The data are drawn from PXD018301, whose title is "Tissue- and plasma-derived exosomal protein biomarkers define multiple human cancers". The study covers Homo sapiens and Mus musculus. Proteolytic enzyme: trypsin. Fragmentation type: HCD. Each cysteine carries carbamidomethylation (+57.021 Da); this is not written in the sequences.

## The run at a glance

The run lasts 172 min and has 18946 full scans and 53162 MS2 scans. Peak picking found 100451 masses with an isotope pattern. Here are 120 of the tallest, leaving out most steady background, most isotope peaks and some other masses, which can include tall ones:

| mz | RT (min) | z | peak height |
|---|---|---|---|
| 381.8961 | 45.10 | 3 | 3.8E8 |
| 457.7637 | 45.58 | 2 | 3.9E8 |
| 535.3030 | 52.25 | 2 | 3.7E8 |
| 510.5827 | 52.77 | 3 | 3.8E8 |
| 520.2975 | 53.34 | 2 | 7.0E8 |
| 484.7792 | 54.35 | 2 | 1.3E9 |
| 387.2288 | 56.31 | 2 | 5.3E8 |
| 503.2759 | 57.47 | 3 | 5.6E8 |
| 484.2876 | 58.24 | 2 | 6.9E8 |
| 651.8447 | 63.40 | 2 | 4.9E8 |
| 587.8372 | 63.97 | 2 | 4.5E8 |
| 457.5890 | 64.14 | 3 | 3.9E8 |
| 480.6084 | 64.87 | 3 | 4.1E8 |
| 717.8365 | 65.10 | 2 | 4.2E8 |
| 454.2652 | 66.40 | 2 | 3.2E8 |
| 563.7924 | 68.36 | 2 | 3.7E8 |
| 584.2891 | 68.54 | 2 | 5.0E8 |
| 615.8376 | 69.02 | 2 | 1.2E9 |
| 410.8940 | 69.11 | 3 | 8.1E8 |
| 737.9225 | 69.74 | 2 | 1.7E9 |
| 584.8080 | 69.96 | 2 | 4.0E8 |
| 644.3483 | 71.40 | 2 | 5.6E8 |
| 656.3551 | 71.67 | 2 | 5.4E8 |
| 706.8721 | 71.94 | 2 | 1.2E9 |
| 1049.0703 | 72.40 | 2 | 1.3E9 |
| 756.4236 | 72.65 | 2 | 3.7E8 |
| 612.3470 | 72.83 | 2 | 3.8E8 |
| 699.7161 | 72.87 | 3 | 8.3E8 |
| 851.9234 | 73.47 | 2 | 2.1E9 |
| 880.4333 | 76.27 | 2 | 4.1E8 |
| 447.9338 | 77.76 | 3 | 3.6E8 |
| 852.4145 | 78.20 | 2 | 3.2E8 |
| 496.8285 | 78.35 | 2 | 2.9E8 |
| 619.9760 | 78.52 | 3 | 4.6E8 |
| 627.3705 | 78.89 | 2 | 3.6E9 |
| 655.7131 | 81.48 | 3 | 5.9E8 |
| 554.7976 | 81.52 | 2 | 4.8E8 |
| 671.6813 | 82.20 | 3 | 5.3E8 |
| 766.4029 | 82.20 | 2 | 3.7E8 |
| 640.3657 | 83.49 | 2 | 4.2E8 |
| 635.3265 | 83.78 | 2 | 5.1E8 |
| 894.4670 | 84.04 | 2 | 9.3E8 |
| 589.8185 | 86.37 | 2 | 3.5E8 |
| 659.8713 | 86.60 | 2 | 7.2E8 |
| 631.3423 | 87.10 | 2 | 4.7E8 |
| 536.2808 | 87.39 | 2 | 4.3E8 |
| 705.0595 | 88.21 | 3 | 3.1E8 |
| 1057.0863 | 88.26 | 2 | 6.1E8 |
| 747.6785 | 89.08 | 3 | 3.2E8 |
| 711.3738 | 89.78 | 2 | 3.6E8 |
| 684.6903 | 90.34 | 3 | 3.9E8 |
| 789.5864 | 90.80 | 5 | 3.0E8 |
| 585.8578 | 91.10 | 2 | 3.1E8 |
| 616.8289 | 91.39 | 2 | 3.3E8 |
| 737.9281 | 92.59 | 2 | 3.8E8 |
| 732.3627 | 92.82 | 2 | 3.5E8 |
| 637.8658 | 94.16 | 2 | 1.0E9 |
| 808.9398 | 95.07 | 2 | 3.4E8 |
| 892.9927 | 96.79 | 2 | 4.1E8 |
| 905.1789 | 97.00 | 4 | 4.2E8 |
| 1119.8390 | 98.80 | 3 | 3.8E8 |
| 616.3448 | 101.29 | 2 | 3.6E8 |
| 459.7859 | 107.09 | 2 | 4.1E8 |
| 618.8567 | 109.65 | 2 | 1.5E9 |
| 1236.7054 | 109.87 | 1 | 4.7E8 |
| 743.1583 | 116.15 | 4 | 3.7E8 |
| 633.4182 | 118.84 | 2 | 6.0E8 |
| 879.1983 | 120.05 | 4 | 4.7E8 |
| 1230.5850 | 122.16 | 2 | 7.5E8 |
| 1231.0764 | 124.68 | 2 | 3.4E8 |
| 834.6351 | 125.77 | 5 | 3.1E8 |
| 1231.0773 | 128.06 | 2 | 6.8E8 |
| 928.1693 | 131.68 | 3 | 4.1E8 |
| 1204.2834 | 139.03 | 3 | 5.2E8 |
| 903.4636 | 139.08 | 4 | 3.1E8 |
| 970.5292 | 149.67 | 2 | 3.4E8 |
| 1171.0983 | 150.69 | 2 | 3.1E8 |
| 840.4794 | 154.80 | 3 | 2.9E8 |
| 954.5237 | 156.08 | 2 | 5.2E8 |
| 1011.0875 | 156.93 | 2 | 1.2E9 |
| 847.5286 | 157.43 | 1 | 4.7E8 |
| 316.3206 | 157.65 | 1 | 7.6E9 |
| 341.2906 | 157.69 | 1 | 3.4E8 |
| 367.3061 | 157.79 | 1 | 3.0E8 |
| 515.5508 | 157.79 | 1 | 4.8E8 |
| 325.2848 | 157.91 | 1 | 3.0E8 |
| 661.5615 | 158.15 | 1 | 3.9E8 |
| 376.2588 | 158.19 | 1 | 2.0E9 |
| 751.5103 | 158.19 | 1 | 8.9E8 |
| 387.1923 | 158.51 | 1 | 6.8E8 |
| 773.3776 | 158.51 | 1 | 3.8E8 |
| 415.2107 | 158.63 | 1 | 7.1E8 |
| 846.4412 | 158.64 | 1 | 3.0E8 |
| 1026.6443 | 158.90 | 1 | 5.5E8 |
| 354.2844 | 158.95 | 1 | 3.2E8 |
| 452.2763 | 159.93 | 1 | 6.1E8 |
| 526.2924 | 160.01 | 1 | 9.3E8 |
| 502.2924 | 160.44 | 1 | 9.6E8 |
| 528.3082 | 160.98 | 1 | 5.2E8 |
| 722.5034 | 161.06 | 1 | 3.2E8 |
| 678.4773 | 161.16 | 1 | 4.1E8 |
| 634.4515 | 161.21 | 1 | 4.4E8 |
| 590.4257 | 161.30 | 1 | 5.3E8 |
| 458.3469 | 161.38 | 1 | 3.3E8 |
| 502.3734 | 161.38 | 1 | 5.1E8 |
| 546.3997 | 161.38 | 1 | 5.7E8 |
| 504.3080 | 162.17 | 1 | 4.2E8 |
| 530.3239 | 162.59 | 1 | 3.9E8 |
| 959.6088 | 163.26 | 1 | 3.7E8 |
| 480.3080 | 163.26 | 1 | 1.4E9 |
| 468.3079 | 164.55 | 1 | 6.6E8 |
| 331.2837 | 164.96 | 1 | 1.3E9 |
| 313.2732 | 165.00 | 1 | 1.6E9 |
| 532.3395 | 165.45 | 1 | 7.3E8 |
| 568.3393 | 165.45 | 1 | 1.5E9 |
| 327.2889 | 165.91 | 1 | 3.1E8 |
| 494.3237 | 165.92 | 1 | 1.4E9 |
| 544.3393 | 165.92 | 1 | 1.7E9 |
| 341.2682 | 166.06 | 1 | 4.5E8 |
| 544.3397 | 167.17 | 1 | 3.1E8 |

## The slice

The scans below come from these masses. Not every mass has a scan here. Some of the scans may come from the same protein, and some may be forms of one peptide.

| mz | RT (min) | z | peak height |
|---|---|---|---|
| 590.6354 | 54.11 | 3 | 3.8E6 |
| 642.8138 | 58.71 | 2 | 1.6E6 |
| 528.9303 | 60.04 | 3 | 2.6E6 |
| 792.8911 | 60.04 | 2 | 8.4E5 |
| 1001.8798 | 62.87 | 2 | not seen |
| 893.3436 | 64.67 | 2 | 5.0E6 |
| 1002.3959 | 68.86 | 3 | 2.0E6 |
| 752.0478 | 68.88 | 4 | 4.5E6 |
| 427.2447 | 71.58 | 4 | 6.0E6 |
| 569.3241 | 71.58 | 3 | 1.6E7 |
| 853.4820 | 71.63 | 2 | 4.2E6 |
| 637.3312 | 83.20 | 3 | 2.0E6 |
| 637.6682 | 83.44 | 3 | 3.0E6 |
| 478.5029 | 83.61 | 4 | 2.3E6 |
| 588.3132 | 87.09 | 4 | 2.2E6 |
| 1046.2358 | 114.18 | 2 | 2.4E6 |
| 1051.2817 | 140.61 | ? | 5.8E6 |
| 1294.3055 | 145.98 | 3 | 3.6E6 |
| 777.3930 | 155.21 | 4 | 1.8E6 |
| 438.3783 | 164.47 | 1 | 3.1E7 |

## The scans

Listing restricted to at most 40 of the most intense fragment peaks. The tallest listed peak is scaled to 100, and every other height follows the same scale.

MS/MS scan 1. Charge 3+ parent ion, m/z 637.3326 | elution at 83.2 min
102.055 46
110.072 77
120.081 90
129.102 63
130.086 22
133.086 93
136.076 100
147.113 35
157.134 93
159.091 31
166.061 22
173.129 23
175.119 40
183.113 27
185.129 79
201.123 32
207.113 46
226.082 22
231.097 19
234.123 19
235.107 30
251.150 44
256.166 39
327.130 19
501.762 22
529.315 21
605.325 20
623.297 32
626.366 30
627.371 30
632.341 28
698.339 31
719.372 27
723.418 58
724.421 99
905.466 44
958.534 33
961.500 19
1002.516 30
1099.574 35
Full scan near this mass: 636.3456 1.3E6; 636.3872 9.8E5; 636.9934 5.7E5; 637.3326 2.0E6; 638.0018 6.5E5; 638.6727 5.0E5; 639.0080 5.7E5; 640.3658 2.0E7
Identified fragments: 175.119 (y1 +R) | 623.297 (y5) | 905.466 (y8 +PGK) | 1002.516 (y9 +P) | 501.762 (y9++) | 1099.574 (y10 +P) | 251.150 (b2 +IH) | 698.339 (b5 +FNW) | 110.072 (imm(H)) | 120.081 (imm(F)) | 136.076 (imm(Y)) | 159.091 (imm(W))
Best match: IHFNWLPPPGKPMGYR - fairly high

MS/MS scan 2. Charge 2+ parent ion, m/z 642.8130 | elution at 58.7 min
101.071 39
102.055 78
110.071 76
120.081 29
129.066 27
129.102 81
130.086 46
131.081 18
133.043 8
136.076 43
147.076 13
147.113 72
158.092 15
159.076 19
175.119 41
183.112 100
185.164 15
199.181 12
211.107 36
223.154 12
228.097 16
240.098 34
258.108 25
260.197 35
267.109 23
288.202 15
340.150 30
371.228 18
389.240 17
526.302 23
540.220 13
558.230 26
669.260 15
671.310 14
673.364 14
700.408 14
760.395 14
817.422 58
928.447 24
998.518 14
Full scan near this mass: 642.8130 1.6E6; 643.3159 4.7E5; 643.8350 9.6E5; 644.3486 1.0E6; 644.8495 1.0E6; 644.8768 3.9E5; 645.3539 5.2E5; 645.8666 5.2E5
Identified fragments: 147.113 (y1 +K) | 260.197 (y2 +L) | 389.240 (y3 +E) | 526.302 (y4 +H) | 673.364 (y5 +F) | 760.395 (y6 +S) | 817.422 (y7 +G) | 211.107 (b2 +[Gln->pyro-Glu]-QV) | 340.150 (b3 +E) | 129.102 (y1-H2O) | 130.086 (y1-NH3) | 371.228 (y3-H2O) | 928.447 (y8-NH3) | 183.112 (a2) | 240.098 (internal EQ-H2O) | 258.108 (internal EQ) | 267.109 (internal HE) | 101.071 (imm(Q)) | 102.055 (imm(E)) | 110.071 (imm(H)) | 120.081 (imm(F))
Best match: [Gln->pyro-Glu]-QVEQGSFHELK - high

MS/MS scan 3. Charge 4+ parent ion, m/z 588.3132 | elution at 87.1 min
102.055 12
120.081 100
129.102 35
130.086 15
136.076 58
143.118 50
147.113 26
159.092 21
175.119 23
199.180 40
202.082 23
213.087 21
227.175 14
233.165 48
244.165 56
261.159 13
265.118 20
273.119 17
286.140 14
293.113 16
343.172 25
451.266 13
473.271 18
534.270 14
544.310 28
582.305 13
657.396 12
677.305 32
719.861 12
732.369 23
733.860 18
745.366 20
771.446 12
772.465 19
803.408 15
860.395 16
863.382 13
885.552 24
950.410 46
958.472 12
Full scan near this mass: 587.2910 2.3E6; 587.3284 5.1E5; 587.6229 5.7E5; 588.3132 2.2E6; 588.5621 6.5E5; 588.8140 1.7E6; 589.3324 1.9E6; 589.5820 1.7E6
Identified fragments: 147.113 (y1 +K) | 244.165 (y2 +P) | 473.271 (y4 +TQ) | 544.310 (y5 +A) | 657.396 (y6 +L) | 771.446 (y7 +N) | 343.172 (b3 +ARN[Deamidated]) | 733.860 (b14++) | 129.102 (y1-H2O) | 130.086 (y1-NH3) | 102.055 (imm(E)) | 159.092 (imm(W))
Best match: ARN[Deamidated]GAGWGPEREAIINLATQPK - medium

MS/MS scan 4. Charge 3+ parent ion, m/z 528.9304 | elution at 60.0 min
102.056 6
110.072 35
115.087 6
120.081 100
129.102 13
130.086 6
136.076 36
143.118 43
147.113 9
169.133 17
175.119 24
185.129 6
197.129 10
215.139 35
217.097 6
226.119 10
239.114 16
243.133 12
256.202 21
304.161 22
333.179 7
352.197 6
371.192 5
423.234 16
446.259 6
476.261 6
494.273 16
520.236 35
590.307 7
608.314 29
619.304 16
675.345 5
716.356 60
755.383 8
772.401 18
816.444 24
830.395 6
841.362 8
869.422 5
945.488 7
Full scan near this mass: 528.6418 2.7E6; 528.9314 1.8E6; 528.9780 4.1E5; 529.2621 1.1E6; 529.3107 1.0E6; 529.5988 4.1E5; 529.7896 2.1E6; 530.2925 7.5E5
Identified fragments: 175.119 (y1 +R) | 304.161 (y2 +E) | 520.236 (y4 +SE) | 619.304 (y5 +V) | 716.356 (y6 +P) | 830.395 (y7 +N) | 239.114 (b2 +HT) | 352.197 (b3 +L) | 423.234 (b4 +A) | 494.273 (b5 +A) | 608.314 (b6 +N) | 755.383 (b7 +F) | 869.422 (b8 +N) | 476.261 (b5-H2O) | 590.307 (b6-H2O) | 169.133 (internal PV-CO) | 185.129 (internal LA) | 197.129 (internal PV) | 215.139 (internal TL) | 102.056 (imm(E)) | 110.072 (imm(H)) | 120.081 (imm(F))
Best match: HTLAANFNPVSEER - high
Likely also present: LEGELALADK, charge 2, m/z 529.79; its peaks: 147.113 (y1) | 243.133 (b2) | 333.179 (y3) | 446.259 (y4) | 816.444 (y8) | 945.488 (y9)

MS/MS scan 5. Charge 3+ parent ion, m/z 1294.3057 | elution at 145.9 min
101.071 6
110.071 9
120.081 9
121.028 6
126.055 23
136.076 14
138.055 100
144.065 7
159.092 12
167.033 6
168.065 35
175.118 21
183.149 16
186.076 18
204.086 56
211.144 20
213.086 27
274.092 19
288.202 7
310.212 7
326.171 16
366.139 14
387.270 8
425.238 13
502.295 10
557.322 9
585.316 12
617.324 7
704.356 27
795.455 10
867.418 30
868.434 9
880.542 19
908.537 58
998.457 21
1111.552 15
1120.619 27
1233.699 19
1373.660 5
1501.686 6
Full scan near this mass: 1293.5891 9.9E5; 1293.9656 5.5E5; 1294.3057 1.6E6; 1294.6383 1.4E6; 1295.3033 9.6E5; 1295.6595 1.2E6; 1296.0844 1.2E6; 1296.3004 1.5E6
Identified fragments: 175.118 (y1 +R) | 288.202 (y2 +L) | 387.270 (y3 +V) | 502.295 (y4 +D) | 617.324 (y5 +D) | 704.356 (y6 +S) | 867.418 (y7 +Y) | 998.457 (y8 +M) | 1111.552 (y9 +L) | 1501.686 (y12 +ENF) | 585.316 (b5) | 795.455 (b7 +PI) | 908.537 (b8 +I) | 1120.619 (b10 +PD) | 1233.699 (b11 +I) | 557.322 (a5) | 880.542 (a8) | 310.212 (internal PIV) | 326.171 (internal IPD) | 425.238 (internal PIVD) | 101.071 (imm(Q)) | 120.081 (imm(F)) | 136.076 (imm(Y))
Best match: RPMSIPIIPDIPIVDAQGGEDYENFLMYSDDVLR with an M+2 precursor - fairly high

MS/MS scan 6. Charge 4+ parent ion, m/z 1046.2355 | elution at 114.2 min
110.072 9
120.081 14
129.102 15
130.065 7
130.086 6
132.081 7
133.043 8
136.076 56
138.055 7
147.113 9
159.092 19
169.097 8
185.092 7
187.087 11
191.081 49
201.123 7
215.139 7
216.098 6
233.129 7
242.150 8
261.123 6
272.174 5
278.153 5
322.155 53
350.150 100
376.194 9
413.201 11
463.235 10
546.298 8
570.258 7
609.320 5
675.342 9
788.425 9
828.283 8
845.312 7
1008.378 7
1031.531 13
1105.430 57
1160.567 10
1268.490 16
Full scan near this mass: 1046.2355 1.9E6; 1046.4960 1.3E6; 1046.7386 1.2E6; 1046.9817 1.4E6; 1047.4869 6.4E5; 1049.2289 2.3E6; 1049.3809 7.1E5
Identified fragments: 147.113 (y1 +K) | 278.153 (y2 +M) | 570.258 (y4 +YE) | 845.312 (y6 +CD) | 1008.378 (y7 +Y) | 1105.430 (y8 +P) | 1268.490 (y9 +Y) | 350.150 (b2 +YW) | 463.235 (b3 +I) | 129.102 (y1-H2O) | 130.086 (y1-NH3) | 261.123 (y2-NH3) | 828.283 (y6-NH3) | 322.155 (a2) | 185.092 (internal PS) | 215.139 (internal LT) | 216.098 (internal TN) | 242.150 (internal IQ) | 413.201 (internal PSVE) | 110.072 (imm(H)) | 133.043 (imm(C(cam))) | 136.076 (imm(Y)) | 159.092 (imm(W))
Best match: YWIQGDSESEAHLLDSKVPSVELTNLYPYCDYEMK with an M+2 precursor - medium; or YWIQGDSESEAHLLDSKVPSVELTN[Deamidated]LYPYCDYEMK with an M+1 precursor - very low
The 1 Da shift has two readings: isotope or deamidation.

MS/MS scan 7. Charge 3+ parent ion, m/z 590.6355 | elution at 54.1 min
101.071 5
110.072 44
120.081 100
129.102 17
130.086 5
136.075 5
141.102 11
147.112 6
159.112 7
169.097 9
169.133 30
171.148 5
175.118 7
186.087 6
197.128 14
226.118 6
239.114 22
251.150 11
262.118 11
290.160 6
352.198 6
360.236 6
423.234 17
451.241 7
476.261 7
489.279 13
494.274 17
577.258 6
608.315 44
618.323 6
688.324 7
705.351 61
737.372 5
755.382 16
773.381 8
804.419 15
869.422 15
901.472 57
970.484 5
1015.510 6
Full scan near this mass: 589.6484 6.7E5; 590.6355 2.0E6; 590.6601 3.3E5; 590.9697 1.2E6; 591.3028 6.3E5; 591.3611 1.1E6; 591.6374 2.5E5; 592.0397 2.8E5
Against scan 4, the neutral mass is about 185.12 Da heavier. Shared peaks include that scan's b2, b3, b4, b5, b6, b7 and b8. Moved by the same mass: scan 4's y1 to 360.236 (y3 here), y2 to 489.279 (y4 here), y4 to 705.351 (y6 here), y5 to 804.419 (y7 here), y6 to 901.472 (y8 here).
Identified fragments: 147.112 (y1 +K) | 360.236 (y3 +RG) | 489.279 (y4 +E) | 618.323 (y5 +E) | 705.351 (y6 +S) | 804.419 (y7 +V) | 901.472 (y8 +P) | 451.241 (y8++) | 1015.510 (y9 +N) | 239.114 (b2 +HT) | 352.198 (b3 +L) | 423.234 (b4 +A) | 494.274 (b5 +A) | 608.315 (b6 +N) | 755.382 (b7 +F) | 869.422 (b8 +N) | 129.102 (y1-H2O) | 130.086 (y1-NH3) | 688.324 (y6-NH3) | 476.261 (b5-H2O) | 737.372 (b7-H2O) | 169.133 (internal PV-CO) | 186.087 (internal AN) | 197.128 (internal PV) | 262.118 (internal NF) | 110.072 (imm(H)) | 120.081 (imm(F))
Best match: HTLAANFNPVSEERGK - high

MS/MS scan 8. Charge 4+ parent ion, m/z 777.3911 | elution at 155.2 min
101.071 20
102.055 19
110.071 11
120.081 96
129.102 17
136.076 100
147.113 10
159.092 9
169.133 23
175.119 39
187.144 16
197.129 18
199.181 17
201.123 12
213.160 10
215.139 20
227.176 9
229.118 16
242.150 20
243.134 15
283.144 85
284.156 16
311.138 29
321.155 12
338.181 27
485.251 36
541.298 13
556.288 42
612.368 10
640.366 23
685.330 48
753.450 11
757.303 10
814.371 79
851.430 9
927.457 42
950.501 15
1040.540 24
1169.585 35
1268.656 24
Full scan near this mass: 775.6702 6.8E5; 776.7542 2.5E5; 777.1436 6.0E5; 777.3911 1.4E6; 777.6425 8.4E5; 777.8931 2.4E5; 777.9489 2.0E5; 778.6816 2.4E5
Identified fragments: 175.119 (y1 +R) | 338.181 (y2 +Y) | 485.251 (y3 +F) | 556.288 (y4 +A) | 685.330 (y5 +E) | 814.371 (y6 +E) | 927.457 (y7 +L) | 1040.540 (y8 +L) | 1169.585 (y9 +E) | 1268.656 (y10 +V) | 311.138 (b2 +YF) | 851.430 (b8) | 950.501 (b9 +V) | 321.155 (y2-NH3) | 283.144 (a2) | 169.133 (internal PV-CO) | 197.129 (internal PV) | 199.181 (internal LL-CO) | 201.123 (internal SL) | 213.160 (internal VL) | 215.139 (internal EL-CO) | 227.176 (internal LL) | 229.118 (internal VE) | 242.150 (internal LQ) | 243.134 (internal EL) | 541.298 (internal PVSSLG) | 101.071 (imm(Q)) | 102.055 (imm(E)) | 120.081 (imm(F)) | 136.076 (imm(Y))
Best match: YFPVSSLGVLQEDSSNIVELLEEAFYR with an M+2 precursor - fairly high; or YFPVSSLGVLQEDSSN[Deamidated]IVELLEEAFYR with an M+1 precursor - very low
The 1 Da shift has two readings: isotope or deamidation.

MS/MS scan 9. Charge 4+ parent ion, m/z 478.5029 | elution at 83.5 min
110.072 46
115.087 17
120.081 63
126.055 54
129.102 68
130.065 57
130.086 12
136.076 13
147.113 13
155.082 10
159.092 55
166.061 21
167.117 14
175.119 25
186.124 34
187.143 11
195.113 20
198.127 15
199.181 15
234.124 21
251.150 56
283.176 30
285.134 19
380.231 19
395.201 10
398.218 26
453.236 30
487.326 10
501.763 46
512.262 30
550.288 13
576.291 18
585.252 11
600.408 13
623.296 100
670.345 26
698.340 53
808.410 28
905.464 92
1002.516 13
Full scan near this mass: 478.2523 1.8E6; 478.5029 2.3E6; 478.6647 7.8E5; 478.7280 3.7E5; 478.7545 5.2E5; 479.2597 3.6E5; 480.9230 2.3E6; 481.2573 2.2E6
Identified fragments: 175.119 (y1 +R) | 395.201 (y3 +GY) | 623.296 (y5 +PM) | 808.410 (y7 +GK) | 905.464 (y8 +P) | 453.236 (y8++) | 1002.516 (y9 +P) | 501.763 (y9++) | 550.288 (y10++ +P) | 251.150 (b2 +IH) | 398.218 (b3 +F) | 512.262 (b4 +N) | 698.340 (b5 +W) | 670.345 (a5) | 155.082 (internal PG) | 167.117 (internal PP-CO) | 186.124 (internal GK) | 195.113 (internal PP) | 283.176 (internal PGK) | 285.134 (internal HF) | 380.231 (internal PPGK) | 585.252 (internal HFNW) | 110.072 (imm(H)) | 120.081 (imm(F)) | 136.076 (imm(Y)) | 159.092 (imm(W))
Best match: IHFNWLPPPGKPMGYR with an M+1 precursor - high

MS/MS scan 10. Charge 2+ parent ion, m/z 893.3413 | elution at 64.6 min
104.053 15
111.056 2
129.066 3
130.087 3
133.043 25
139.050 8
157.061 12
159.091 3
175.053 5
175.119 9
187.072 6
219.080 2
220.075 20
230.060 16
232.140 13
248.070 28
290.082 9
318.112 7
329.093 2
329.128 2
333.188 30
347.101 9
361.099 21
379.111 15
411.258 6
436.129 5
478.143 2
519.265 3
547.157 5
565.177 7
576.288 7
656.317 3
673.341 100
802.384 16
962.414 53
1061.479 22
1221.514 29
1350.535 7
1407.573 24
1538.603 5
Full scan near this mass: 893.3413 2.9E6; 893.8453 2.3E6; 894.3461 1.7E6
Identified fragments: 175.119 (y1 +R) | 232.140 (y2 +G) | 333.188 (y3 +T) | 519.265 (y4 +W) | 576.288 (y5 +G) | 673.341 (y6 +P) | 802.384 (y7 +E) | 962.414 (y8 +C) | 1061.479 (y9 +V) | 1221.514 (y10 +C) | 1407.573 (y12 +GE) | 1538.603 (y13 +M) | 248.070 (b2 +CS) | 379.111 (b3 +M) | 436.129 (b4 +G) | 565.177 (b5 +E) | 656.317 (y6-NH3) | 230.060 (b2-H2O) | 361.099 (b3-H2O) | 133.043 (a1) | 220.075 (a2) | 187.072 (internal GE) | 219.080 (internal SM) | 290.082 (internal EC) | 318.112 (internal MGE) | 329.093 (internal GEC-H2O) | 347.101 (internal GEC) | 478.143 (internal MGEC) | 104.053 (imm(M)) | 159.091 (imm(W))
Best match: CSMGECVCEPGWTGR - high

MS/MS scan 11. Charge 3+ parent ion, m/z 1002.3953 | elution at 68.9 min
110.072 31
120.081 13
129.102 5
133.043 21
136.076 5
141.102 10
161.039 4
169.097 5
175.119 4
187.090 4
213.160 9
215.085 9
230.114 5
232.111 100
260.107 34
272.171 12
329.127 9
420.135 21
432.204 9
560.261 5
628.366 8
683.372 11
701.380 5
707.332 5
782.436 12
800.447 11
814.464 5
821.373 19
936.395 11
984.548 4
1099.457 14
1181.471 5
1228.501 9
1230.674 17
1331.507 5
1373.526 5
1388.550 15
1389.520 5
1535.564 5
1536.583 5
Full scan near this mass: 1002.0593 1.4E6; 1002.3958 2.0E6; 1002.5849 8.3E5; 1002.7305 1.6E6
Identified fragments: 175.119 (y1 +R) | 272.171 (y2 +P) | 432.204 (y3 +C) | 560.261 (y4 +Q) | 707.332 (y5 +F) | 821.373 (y6 +N) | 936.395 (y7 +D) | 1099.457 (y8 +Y) | 1228.501 (y9 +E) | 1388.550 (y10 +C) | 260.107 (b2 +CV) | 420.135 (b3 +C) | 1331.507 (b11) | 133.043 (a1) | 232.111 (a2) | 110.072 (imm(H)) | 120.081 (imm(F)) | 136.076 (imm(Y))
Best match: CVCYGEGRYEGHFCEYDNFQCPR with an M+2 precursor - high

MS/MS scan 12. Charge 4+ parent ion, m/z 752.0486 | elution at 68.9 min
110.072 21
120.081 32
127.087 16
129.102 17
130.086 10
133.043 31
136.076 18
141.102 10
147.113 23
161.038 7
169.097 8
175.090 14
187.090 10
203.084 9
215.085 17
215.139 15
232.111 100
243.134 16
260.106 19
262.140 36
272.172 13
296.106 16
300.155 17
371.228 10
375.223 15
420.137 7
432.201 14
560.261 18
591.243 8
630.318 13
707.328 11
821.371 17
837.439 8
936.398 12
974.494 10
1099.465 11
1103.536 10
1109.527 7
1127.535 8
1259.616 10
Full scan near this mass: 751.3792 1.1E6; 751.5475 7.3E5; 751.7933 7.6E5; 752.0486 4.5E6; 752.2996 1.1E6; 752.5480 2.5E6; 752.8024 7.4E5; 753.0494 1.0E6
Identified fragments: 272.172 (y2 +PR) | 432.201 (y3 +C) | 560.261 (y4 +Q) | 707.328 (y5 +F) | 821.371 (y6 +N) | 936.398 (y7 +D) | 1099.465 (y8 +Y) | 260.106 (b2 +CV) | 420.137 (b3 +C) | 133.043 (a1) | 232.111 (a2) | 110.072 (imm(H)) | 120.081 (imm(F)) | 136.076 (imm(Y))
Best match: CVCYGEGRYEGHFCEYDNFQCPR with an M+2 precursor - fairly high

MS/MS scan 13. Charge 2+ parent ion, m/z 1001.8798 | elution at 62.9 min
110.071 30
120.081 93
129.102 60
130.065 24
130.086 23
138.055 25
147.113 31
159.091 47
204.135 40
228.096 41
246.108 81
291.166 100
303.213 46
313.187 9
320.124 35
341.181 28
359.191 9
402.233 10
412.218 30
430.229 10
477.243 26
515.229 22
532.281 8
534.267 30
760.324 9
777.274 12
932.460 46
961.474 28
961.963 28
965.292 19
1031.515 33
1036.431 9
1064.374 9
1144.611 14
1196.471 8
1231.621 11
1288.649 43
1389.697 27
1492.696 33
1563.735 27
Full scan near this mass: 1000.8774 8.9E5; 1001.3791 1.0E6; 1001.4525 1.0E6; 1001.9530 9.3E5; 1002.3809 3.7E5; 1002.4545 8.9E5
Identified fragments: 147.113 (y1 +K) | 204.135 (y2 +G) | 291.166 (y3 +S) | 477.243 (y4 +W) | 534.267 (y5 +G) | 1196.471 (y10) | 320.124 (b3 +GDF) | 965.292 (b8) | 1064.374 (b9 +V) | 129.102 (y1-H2O) | 130.086 (y1-NH3) | 760.324 (y7-NH3) | 110.071 (imm(H)) | 120.081 (imm(F)) | 159.091 (imm(W))
Best match: GDFMCGHCVCNEGWSGK with an M+2 precursor - high

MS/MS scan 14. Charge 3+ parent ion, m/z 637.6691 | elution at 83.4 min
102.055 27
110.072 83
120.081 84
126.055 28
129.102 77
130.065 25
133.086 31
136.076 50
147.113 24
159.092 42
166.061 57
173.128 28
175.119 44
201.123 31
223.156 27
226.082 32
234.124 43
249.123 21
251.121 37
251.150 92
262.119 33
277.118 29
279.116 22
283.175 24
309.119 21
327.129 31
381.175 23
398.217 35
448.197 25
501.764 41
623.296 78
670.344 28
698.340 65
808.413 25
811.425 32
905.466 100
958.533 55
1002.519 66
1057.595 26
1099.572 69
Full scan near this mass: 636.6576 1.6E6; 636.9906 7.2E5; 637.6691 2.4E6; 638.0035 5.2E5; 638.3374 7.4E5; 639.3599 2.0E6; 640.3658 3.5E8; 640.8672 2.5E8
Identified fragments: 175.119 (y1 +R) | 623.296 (y5) | 808.413 (y7 +GK) | 905.466 (y8 +P) | 1002.519 (y9 +P) | 501.764 (y9++) | 1099.572 (y10 +P) | 251.150 (b2 +IH) | 398.217 (b3 +F) | 698.340 (b5 +NW) | 811.425 (b6 +L) | 223.156 (a2) | 670.344 (a5) | 234.124 (internal FN-CO) | 262.119 (internal FN) | 283.175 (internal PGK) | 448.197 (internal FNW) | 110.072 (imm(H)) | 120.081 (imm(F)) | 136.076 (imm(Y)) | 159.092 (imm(W))
Best match: IHFNWLPPPGKPMGYR with an M+1 precursor - high

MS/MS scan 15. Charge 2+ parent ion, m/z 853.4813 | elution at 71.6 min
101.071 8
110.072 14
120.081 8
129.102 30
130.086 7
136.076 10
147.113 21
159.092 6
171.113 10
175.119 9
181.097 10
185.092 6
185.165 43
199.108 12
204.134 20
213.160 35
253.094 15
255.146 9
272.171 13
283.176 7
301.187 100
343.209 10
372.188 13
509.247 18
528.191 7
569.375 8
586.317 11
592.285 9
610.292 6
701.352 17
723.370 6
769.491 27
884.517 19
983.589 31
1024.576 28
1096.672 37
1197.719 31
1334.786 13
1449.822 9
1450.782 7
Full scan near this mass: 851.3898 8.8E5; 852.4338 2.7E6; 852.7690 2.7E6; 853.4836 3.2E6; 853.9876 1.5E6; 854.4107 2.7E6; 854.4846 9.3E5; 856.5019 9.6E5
Identified fragments: 175.119 (y1 +R) | 272.171 (y2 +P) | 343.209 (y3 +A) | 569.375 (y5 +LL) | 769.491 (y7 +TV) | 884.517 (y8 +D) | 983.589 (y9 +V) | 1096.672 (y10 +I) | 1197.719 (y11 +T) | 1334.786 (y12 +H) | 372.188 (b3 +KQD) | 509.247 (b4 +H) | 610.292 (b5 +T) | 255.146 (y2-NH3) | 592.285 (b5-H2O) | 185.165 (internal IV-CO) | 213.160 (internal IV) | 253.094 (internal DH) | 101.071 (imm(Q)) | 110.072 (imm(H))
Best match: KQDHTIVDTVLLAPR - high

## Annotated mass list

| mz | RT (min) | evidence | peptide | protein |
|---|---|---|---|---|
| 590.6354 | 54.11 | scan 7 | HTLAANFNPVSEERGK | M6pr |
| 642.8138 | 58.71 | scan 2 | [Gln->pyro-Glu]-QVEQGSFHELK | Itgb4 |
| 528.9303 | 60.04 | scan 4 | HTLAANFNPVSEER | M6pr |
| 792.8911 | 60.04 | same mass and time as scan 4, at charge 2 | HTLAANFNPVSEER | M6pr |
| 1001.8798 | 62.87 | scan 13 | GDFMCGHCVCNEGWSGK with an M+2 precursor | Itgb4 |
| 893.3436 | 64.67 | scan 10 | CSMGECVCEPGWTGR | Itgb4 |
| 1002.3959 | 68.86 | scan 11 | CVCYGEGRYEGHFCEYDNFQCPR with an M+2 precursor | Itgb4 |
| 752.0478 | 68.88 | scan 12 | CVCYGEGRYEGHFCEYDNFQCPR with an M+2 precursor | Itgb4 |
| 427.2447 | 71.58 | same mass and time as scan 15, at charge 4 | KQDHTIVDTVLLAPR | Itgb4 |
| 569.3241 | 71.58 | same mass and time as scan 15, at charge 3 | KQDHTIVDTVLLAPR | Itgb4 |
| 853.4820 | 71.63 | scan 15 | KQDHTIVDTVLLAPR | Itgb4 |
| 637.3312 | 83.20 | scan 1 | IHFNWLPPPGKPMGYR | Itgb4 |
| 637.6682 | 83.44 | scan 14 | IHFNWLPPPGKPMGYR with an M+1 precursor | Itgb4 |
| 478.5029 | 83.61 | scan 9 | IHFNWLPPPGKPMGYR with an M+1 precursor | Itgb4 |
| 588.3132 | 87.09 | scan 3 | ARN[Deamidated]GAGWGPEREAIINLATQPK (uncertain) | Itgb4, if the peptide is right |
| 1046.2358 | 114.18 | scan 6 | YWIQGDSESEAHLLDSKVPSVELTNLYPYCDYEMK with an M+2 precursor (uncertain) | Itgb4 |
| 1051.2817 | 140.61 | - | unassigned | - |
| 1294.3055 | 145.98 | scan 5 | RPMSIPIIPDIPIVDAQGGEDYENFLMYSDDVLR with an M+2 precursor | Itgb4 |
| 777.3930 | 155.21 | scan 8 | YFPVSSLGVLQEDSSNIVELLEEAFYR with an M+2 precursor | Itgb4 |
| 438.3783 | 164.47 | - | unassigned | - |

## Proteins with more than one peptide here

- Scans 1, 2, 5, 6, 8, 9, 10, 11, 12, 13, 14 and 15: 9 peptides of Integrin beta-4 (Itgb4, A2A863). These scans cover residues 340-366, 474-490, 525-547, 559-573, 880-894, 907-917, 1145-1160, 1163-1197 and 1324-1357 of its 1818 residues. Scan 3 may belong here too.
- Scans 4 and 7: 2 peptides of Cation-dependent mannose-6-phosphate receptor (M6pr, P24668). These scans cover residues 149-164 of its 278 residues.